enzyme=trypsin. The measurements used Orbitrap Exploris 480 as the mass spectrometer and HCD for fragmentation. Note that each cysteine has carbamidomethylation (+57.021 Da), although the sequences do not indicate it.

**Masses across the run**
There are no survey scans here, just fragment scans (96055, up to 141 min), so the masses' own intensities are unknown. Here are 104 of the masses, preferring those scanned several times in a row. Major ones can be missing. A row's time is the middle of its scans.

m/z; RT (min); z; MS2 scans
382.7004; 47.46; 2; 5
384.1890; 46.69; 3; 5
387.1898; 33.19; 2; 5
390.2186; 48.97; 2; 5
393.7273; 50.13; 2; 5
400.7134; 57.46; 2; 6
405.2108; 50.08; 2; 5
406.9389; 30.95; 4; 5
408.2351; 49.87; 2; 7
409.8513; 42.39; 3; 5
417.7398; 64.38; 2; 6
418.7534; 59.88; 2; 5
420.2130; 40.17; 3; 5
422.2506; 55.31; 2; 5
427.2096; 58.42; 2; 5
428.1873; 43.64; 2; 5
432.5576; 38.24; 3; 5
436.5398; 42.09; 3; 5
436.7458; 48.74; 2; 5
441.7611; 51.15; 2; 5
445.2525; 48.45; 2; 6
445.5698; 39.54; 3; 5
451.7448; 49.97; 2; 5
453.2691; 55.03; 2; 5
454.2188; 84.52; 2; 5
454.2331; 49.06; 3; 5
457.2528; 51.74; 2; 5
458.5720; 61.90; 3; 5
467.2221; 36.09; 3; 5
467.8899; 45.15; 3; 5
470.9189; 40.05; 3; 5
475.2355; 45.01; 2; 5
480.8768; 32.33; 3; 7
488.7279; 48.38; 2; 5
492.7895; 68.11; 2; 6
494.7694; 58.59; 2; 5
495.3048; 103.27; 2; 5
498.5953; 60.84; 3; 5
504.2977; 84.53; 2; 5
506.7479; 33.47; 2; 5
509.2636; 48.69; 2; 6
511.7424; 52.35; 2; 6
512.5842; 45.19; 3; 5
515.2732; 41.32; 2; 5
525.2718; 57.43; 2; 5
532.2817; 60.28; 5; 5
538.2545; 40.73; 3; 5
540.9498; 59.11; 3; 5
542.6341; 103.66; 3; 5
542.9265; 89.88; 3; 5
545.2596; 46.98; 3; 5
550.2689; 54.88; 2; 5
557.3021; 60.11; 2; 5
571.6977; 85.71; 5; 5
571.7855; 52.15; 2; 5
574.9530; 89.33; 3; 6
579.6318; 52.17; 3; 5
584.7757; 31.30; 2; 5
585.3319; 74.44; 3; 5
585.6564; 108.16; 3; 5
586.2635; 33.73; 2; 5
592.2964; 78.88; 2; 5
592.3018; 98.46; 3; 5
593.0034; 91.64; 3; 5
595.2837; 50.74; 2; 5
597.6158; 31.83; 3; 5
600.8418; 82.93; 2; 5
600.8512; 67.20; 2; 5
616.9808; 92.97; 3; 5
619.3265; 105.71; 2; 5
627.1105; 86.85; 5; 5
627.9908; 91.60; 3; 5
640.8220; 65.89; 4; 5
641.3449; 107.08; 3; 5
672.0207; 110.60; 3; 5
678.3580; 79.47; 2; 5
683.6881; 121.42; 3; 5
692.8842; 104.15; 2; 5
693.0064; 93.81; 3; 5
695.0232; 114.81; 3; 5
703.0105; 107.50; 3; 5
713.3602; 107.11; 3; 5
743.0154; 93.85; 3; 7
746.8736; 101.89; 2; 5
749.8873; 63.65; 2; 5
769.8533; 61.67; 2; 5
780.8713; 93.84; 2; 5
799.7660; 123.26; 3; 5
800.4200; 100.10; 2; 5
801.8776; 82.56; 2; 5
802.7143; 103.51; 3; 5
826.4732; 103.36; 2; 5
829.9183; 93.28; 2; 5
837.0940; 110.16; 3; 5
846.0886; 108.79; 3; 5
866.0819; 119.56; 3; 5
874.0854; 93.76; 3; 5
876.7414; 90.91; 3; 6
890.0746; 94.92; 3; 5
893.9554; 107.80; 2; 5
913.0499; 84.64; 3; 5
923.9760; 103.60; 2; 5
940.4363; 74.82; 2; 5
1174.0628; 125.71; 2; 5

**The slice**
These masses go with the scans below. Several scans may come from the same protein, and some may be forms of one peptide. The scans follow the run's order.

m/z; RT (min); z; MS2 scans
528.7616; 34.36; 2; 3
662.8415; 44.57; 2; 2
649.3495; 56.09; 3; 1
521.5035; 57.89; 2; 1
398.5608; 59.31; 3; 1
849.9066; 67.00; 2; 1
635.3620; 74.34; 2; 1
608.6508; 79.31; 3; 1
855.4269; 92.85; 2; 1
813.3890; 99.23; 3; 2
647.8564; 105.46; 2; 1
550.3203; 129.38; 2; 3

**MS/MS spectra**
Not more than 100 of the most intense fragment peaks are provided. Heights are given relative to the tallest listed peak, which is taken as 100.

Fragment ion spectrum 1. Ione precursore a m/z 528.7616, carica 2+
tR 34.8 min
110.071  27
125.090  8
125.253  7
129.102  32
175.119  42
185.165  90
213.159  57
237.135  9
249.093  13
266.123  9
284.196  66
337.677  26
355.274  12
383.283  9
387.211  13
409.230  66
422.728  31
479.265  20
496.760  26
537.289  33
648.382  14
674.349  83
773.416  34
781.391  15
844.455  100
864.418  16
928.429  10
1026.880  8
Peak assignments: none made
Best hit: not identified
A peptide near this m/z would explain some peaks: VIAVHQPHR (2+, m/z 528.81): y1 175.119, b2 213.159, b3 284.196, y3 409.230, y4 537.289, b6 648.382, y5 674.349, y6 773.416, y7 844.455

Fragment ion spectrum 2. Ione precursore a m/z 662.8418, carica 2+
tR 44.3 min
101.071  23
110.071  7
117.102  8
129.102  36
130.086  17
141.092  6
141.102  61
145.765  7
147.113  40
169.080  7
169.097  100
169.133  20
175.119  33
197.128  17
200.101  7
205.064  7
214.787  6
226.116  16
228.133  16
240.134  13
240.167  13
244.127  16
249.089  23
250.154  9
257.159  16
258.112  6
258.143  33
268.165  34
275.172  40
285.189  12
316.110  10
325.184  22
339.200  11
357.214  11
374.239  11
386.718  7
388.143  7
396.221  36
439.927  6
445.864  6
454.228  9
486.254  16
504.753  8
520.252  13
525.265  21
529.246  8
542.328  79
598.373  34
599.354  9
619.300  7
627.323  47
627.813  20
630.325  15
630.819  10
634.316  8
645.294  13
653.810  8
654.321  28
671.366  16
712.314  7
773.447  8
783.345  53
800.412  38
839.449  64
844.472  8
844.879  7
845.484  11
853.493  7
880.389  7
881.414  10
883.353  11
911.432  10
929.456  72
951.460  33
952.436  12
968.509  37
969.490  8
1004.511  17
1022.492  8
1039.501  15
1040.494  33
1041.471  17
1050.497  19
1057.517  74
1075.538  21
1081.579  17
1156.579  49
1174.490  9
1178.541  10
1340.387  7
Peak assignments:
b2	169.097
y5	542.328
y9	1057.517
y8	929.456
a2	141.102
b7	783.345
y10	1156.579
y11++	627.323
y1	147.113
y2	275.172
y7	800.412
y1-H2O	129.102
b4	396.221
b3	268.165
y2-NH3	258.143
y9-NH3	1040.494
b6	654.321
immonium Q	101.071
int. PVQ	325.184
b5	525.265
int. PV-CO	169.133
b10	1050.497
int. PV	197.128
y1-NH3	130.086
y2-H2O	257.159
y6	671.366
int. VQ	228.133
y9-H2O	1039.501
y9-H2O++	520.252
a3	240.167
y3	374.239
y3-NH3	357.214
y8-H2O	911.432
b3-H2O	250.154
int. PVQE	454.228
b8	880.389
int. PVQEEE	712.314
Best hit: APVQEEEPAVQK
Reliability: very high

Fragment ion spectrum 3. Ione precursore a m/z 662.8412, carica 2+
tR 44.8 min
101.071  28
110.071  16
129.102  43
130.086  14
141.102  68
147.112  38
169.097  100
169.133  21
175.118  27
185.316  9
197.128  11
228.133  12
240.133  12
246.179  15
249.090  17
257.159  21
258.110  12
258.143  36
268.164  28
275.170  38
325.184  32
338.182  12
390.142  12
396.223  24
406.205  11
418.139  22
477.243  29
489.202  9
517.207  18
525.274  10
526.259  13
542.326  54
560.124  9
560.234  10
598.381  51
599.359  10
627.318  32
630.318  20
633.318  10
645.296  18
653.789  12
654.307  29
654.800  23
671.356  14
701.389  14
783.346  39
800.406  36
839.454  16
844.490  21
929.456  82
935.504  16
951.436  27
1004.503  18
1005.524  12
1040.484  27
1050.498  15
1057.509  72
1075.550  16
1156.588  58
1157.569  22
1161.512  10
Same precursor as scan 2 and at about the same time. The peaks in common include that scan's y1, y2, y5, y7, y8, y9, y10 and y11++.
Peak assignments:
b2	169.097
y8	929.456
y9	1057.509
a2	141.102
y10	1156.588
y5	542.326
y1-H2O	129.102
b7	783.346
y2	275.170
y1	147.112
y2-NH3	258.143
y7	800.406
y11++	627.318
int. PVQ	325.184
b6	654.307
b3	268.164
immonium Q	101.071
b9	951.436
y9-NH3	1040.484
b4	396.223
int. PV-CO	169.133
y2-H2O	257.159
b10	1050.498
y1-NH3	130.086
int. VQ	228.133
int. PV	197.128
Best hit: APVQEEEPAVQK
Reliability: very high

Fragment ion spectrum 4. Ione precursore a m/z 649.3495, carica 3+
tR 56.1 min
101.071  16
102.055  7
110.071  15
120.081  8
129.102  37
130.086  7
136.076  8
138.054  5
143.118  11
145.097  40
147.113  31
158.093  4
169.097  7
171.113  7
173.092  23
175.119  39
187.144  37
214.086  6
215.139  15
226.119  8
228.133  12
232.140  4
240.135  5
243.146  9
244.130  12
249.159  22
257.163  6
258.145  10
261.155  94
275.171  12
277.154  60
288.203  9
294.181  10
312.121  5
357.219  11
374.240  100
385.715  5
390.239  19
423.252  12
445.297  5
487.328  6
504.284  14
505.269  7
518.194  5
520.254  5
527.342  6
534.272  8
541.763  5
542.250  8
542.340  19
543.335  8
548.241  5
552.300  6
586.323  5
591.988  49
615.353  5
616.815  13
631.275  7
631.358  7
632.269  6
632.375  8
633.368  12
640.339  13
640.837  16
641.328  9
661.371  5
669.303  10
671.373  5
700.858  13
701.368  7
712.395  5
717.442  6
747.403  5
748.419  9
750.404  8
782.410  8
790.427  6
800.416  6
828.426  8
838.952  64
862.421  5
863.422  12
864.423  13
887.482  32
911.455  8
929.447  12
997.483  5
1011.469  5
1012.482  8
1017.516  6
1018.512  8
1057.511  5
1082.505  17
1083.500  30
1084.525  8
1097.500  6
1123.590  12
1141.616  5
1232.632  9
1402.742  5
Against scan 2, this peptide measures about 621.36 Da heavier. The peaks in common include that scan's y1, y2, y3, y6, y7 and y9.
Peak assignments:
y3	374.240
y15++	838.952
y16+++	591.988
a2	145.097
y1-H2O	129.102
y16++	887.482
y1	147.113
b2	173.092
immonium Q	101.071
y2	275.171
y2-NH3	258.145
int. PPV	294.181
y8-H2O	911.455
y7-H2O	782.410
y1-NH3	130.086
immonium E	102.055
y7	800.416
y14++	790.427
y2-H2O	257.163
y6	671.373
y9-H2O++	520.254
y9	1057.511
Best hit: TAPPVRAPVQEEEPAVQK
Reliability: very high

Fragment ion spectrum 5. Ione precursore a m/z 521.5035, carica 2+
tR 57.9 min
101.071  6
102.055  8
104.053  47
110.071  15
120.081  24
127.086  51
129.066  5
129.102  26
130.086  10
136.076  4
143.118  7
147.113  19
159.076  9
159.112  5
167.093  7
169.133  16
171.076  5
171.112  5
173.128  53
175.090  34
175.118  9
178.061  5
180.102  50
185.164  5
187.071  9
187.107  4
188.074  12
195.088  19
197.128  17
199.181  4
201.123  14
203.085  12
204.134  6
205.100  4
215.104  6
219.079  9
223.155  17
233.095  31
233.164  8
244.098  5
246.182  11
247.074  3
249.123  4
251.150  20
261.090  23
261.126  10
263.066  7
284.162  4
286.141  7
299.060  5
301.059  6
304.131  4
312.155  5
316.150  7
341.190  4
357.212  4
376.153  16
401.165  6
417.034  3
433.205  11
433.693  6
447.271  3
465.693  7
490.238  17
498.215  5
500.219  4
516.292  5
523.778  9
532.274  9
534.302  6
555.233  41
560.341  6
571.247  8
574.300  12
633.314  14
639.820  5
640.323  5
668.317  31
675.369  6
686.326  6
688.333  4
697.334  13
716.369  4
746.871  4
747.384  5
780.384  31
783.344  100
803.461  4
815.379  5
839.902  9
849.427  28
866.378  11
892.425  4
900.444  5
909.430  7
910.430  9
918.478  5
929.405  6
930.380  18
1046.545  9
Peak assignments: none made
Best hit: unidentified
A peptide near this m/z would explain some peaks: LM[Oxidation]DIGCYR (2+, m/z 522.24): y1 175.118, b2 261.126, b3 376.153, y3 498.215, y4 555.233, y5 668.317, y6 783.344, y7 930.380

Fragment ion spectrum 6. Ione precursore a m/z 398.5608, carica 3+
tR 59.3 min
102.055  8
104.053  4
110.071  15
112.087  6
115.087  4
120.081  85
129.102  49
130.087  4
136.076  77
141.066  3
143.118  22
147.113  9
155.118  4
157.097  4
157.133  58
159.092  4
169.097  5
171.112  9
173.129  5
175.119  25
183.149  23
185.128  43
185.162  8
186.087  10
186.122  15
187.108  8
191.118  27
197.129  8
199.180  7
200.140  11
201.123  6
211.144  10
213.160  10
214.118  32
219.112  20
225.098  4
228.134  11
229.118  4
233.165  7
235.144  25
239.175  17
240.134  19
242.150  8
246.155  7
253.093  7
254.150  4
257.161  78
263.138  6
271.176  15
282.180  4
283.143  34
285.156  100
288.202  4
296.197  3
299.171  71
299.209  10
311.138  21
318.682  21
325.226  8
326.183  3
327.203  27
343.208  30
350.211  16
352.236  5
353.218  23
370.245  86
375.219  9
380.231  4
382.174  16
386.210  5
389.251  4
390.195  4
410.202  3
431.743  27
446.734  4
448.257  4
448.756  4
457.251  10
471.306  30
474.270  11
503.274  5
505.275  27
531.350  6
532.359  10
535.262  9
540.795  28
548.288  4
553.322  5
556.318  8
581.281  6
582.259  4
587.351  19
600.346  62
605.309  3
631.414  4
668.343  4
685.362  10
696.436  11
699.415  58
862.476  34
Peak assignments:
immonium F	120.081
immonium Y	136.076
y5	600.346
y6	699.415
a2	157.133
b2	185.128
y7	862.476
y3	343.208
y4	471.306
y9++	540.795
y7++	431.743
y8++	505.275
y1	175.119
y6++	350.211
int. AFY	382.174
immonium E	102.055
y2	246.155
immonium R-NH3	112.087
y3-NH3	326.183
Best hit: LAFYVEKPAR
Reliability: very high

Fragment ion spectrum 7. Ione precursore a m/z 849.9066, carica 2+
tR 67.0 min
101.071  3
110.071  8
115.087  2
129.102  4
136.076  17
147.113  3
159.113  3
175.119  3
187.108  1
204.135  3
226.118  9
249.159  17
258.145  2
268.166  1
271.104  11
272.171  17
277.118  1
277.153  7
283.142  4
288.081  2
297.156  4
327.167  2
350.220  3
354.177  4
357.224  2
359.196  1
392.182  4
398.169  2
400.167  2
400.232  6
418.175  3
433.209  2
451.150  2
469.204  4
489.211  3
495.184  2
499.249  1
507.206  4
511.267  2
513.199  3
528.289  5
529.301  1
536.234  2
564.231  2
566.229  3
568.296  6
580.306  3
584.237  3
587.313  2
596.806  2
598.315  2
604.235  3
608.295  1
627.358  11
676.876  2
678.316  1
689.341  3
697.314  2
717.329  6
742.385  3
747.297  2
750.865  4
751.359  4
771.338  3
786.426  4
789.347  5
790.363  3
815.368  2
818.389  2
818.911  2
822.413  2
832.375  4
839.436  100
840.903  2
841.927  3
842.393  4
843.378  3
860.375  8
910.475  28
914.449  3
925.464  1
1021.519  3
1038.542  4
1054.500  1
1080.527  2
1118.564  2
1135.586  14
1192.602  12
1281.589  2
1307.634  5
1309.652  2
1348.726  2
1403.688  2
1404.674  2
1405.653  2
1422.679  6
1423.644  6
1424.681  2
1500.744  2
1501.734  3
Peak assignments:
y7	839.436
y8	910.475
immonium Y	136.076
y2	272.171
a2	249.159
y10	1135.586
y11	1192.602
y5	627.358
int. PQ	226.118
b8	860.375
b2	277.153
y10++	568.296
y13	1422.679
y3	400.232
y4	528.289
b7	789.347
y12	1307.634
b3	392.182
b4	507.206
int. PQA	297.156
int. QQP	354.177
y9	1038.542
int. GPQ	283.142
y9-NH3	1021.519
y1	175.119
y6	742.385
b7-H2O	771.338
immonium Q	101.071
int. DGPQ	398.169
b5	564.231
b12-H2O	1281.589
y11++	596.806
y7-NH3	822.413
parent-H2O++	840.903
int. DDG	288.081
y10-NH3	1118.564
y13-NH3	1405.653
y4-NH3	511.267
a5	536.234
Best hit: YLDDGPQAPDVQQPR
Reliability: very high

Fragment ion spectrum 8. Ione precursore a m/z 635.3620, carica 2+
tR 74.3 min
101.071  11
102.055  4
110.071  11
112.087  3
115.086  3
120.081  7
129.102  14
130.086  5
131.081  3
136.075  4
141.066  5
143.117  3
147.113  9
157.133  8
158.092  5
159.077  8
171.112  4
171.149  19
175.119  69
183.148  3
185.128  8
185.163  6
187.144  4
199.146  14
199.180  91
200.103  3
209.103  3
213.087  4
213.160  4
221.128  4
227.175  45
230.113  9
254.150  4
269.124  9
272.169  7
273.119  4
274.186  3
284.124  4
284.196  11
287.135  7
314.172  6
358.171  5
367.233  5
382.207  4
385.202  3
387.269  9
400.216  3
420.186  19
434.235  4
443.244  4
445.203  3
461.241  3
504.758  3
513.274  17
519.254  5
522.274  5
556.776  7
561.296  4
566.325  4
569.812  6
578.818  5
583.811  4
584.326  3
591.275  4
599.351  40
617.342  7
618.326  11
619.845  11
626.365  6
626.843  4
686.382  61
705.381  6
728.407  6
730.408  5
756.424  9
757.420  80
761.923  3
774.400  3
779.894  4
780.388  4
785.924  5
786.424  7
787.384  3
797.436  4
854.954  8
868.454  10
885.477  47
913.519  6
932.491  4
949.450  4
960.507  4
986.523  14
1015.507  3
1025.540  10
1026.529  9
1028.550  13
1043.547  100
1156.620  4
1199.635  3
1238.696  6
Peak assignments:
y10	1043.547
a2	199.180
y7	757.420
y1	175.119
y6	686.382
y8	885.477
b2	227.175
y5	599.351
y10-H2O++	513.274
y9	986.523
immonium Q	101.071
b3	284.196
y10-H2O	1025.540
y8-NH3	868.454
y3	387.269
int. GTQ-H2O	269.124
y10-NH3	1026.529
int. TQ	230.113
int. GT	159.077
int. GTQ	287.135
int. LV-CO	185.163
y11-H2O++	569.812
y10++	522.274
b4-H2O	367.233
y1-NH3	158.092
int. GTQA	358.171
int. GT-H2O	141.066
y11++	578.818
y8-H2O++	434.235
y8++	443.244
int. LG	171.112
int. LV	213.160
y11	1156.620
b6-H2O	566.325
parent-NH3++	626.843
int. PD	213.087
int. LGTQ	400.216
int. GT-CO	131.081
immonium R-NH3	112.087
int. LG-CO	143.117
y2	274.186
int. QA	200.103
Best hit: LLGTQASPDLVR
Reliability: moderate
Lower-ranked matches: ILGTQASPDLVR [very low]
The I/L forms fit the peaks equally well.
Likely interfering peptide: VVDALGNPIDGKGPINATR (3+, m/z 636.35): b2 199.146, b3 314.172, y7 728.407, y9 913.519, y10 1028.550

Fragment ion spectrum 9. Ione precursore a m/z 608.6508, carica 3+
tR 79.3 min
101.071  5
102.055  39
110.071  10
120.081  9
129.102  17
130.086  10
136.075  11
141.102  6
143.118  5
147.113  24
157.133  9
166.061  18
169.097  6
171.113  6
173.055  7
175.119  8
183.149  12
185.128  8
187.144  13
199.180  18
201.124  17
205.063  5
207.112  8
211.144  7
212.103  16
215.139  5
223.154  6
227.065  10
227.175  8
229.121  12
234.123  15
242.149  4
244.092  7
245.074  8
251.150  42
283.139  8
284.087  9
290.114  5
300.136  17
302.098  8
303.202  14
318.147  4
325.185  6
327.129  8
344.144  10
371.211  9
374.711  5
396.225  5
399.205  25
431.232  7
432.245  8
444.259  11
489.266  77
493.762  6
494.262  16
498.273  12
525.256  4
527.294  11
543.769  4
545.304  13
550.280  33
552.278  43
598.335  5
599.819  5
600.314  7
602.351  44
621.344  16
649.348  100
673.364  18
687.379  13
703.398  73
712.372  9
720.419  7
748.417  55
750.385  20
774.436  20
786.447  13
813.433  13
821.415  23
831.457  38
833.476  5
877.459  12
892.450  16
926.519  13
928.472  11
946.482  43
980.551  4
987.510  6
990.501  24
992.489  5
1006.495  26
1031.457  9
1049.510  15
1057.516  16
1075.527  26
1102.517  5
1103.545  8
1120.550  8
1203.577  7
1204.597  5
Peak assignments:
b6	649.348
y5	489.266
y7	703.398
b7	748.417
y6	602.351
y10	946.482
b2	251.150
immonium E	102.055
y9	831.457
b5	550.280
y11	1075.527
int. PMAV	399.205
y1	147.113
y8	774.436
y1-H2O	129.102
int. PMA	300.136
y11-H2O	1057.516
b10	1049.510
y3	303.202
int. TI-CO	187.144
b8	877.459
int. PMAVV	498.273
y10-H2O	928.472
int. VED	344.144
y1-NH3	130.086
immonium H	110.071
int. EDG-H2O	284.087
int. EDG	302.098
y4	432.245
b11	1120.550
int. DG	173.055
int. DGA	244.092
b12-H2O	1203.577
a7	720.419
a2	223.154
int. AV	171.113
int. AV-CO	143.118
b9	992.489
b7++	374.711
int. TI	215.139
b10++	525.256
Best hit: IHPMAVVEDGATIGEGVK at M+1
Reliability: high
Likely interfering peptide: LPNAAEADFIR (2+, m/z 608.81): y1 175.119, b2 211.144, b3 325.185, b4 396.225, y7 821.415, y8 892.450, y9 1006.495, y10 1103.545

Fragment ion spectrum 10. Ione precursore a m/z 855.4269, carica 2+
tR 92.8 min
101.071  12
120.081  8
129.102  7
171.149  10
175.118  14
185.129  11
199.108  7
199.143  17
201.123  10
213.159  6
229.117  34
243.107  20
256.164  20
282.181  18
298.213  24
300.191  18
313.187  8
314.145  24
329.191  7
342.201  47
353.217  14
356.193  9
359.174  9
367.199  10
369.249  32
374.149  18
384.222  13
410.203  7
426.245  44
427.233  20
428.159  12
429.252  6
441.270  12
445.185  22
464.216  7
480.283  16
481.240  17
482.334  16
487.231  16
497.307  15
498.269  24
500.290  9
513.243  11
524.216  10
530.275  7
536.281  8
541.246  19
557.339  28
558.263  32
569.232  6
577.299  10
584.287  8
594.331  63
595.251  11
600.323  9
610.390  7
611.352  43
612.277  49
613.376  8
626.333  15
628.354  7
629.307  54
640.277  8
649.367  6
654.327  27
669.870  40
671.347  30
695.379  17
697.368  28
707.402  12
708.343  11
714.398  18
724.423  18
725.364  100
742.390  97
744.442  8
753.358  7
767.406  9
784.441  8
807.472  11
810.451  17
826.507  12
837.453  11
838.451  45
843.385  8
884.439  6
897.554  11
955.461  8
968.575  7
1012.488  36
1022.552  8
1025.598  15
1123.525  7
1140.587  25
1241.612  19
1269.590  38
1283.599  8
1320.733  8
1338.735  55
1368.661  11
Peak assignments:
y6	594.331
b3	342.201
y4	426.245
y12	1269.590
y10	1012.488
b2	229.117
y7	695.379
y1	175.118
immonium Q	101.071
b4	441.270
y13	1368.661
y6-NH3	577.299
a2	201.123
y9	955.461
y3	329.191
y11-NH3	1123.525
b8	884.439
Best hit: DLLVEQGEMTPAPPGR
Reliability: very high

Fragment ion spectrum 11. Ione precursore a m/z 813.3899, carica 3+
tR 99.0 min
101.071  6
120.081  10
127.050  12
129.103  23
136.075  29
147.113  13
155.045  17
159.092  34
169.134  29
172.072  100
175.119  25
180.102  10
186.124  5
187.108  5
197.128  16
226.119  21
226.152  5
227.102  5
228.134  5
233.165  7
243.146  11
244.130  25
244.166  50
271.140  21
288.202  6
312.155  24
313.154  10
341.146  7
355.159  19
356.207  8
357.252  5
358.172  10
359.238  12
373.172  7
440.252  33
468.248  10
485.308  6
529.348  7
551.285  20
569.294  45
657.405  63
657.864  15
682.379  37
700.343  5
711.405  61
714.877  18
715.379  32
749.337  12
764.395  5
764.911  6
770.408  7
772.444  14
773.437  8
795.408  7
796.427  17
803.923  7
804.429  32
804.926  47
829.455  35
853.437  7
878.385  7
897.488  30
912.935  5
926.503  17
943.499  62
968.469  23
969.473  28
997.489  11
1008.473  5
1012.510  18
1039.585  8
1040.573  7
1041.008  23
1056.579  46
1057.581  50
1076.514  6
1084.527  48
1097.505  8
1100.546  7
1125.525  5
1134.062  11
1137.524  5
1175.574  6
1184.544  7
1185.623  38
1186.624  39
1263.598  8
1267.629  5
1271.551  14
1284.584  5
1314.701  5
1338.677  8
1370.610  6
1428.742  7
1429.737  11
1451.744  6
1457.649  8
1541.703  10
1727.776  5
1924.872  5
Peak assignments:
b2	172.072
y6	711.405
y2	244.166
y18++	1084.527
immonium W	159.092
y7	897.488
immonium Y	136.075
b10-NH3 13C	969.473
y17++	1041.008
y1-H2O	129.103
b10-NH3	968.469
b3	271.140
int. PEQ	355.159
y8	1012.510
b2-NH3	155.045
y1	147.113
a3	243.146
y16++	997.489
y19++	1134.062
b4	358.172
b14	1541.703
int. PEQL	468.248
b12	1263.598
y6++	356.207
b11	1100.546
b4-NH3	341.146
immonium Q	101.071
y9	1175.574
y4	485.308
y19-NH3++	1125.525
b15	1727.776
y3	357.252
b20-H2O++	1137.524
Best hit: GNVSSGLVRDDYYDWPEQLPK
Reliability: very high

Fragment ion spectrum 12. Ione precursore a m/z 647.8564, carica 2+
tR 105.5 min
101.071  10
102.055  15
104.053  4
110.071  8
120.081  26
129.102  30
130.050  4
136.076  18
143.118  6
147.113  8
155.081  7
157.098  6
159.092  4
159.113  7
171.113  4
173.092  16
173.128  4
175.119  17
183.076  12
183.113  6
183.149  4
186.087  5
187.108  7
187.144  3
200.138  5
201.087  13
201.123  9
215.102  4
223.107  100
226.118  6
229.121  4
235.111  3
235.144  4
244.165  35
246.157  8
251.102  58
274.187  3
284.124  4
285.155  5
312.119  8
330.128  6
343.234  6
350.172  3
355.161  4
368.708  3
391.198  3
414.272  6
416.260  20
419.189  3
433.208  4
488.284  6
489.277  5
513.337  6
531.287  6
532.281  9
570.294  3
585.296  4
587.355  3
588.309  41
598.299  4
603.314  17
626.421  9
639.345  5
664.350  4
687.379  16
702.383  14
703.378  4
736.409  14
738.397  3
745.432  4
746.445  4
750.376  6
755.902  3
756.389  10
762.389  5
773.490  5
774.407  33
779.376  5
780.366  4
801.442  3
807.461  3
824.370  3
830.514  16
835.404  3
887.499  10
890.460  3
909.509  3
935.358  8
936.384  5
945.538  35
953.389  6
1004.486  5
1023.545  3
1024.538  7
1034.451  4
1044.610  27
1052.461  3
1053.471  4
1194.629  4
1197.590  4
Peak assignments:
a2	223.107
b2	251.102
y2	244.165
y9	945.538
y1-H2O	129.102
y10	1044.610
immonium F	120.081
immonium Y	136.076
y8	830.514
y6	626.421
y1	147.113
y3	343.234
y5	513.337
y4	414.272
parent-NH3++	639.345
y7	773.490
int. DGFI	433.208
int. VDGF	419.189
b3	350.172
Best hit: SYVDGFIVAVPK
Reliability: very high

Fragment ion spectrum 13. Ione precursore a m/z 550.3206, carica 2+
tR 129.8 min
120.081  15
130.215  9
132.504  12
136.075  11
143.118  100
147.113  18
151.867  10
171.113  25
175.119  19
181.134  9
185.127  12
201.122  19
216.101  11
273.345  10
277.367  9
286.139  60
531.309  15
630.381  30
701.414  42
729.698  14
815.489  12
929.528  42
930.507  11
Peak assignments: none made
Best hit: no peptide assigned

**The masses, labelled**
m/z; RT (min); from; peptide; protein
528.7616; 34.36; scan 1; unlabelled; -
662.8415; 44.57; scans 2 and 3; APVQEEEPAVQK; DUF459 domain-containing protein (Q1MBW1)
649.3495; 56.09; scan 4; TAPPVRAPVQEEEPAVQK; DUF459 domain-containing protein (Q1MBW1)
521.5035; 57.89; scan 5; unlabelled; -
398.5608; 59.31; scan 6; LAFYVEKPAR; DUF459 domain-containing protein (Q1MBW1)
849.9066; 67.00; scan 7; YLDDGPQAPDVQQPR; DUF459 domain-containing protein (Q1MBW1)
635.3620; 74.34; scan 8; LLGTQASPDLVR (I or L uncertain); DUF459 domain-containing protein (Q1MBW1)
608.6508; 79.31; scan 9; IHPMAVVEDGATIGEGVK at M+1; lpxA
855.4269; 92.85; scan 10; DLLVEQGEMTPAPPGR; DUF459 domain-containing protein (Q1MBW1)
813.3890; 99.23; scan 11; GNVSSGLVRDDYYDWPEQLPK; DUF459 domain-containing protein (Q1MBW1)
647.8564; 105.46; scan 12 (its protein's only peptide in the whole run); SYVDGFIVAVPK; DUF1428 family protein (Q1MDV3) (rests on one peptide)
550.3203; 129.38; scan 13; unlabelled; -

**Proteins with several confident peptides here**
- Scans 2, 3, 4, 6, 7, 8, 10 and 11: 7 peptides of DUF459 domain-containing protein (RL4083, Q1MBW1, Rhizobium johnstonii). These scans cover residues 55-69, 87-104, 142-162, 299-308, 310-321 and 372-387 of its 405 residues.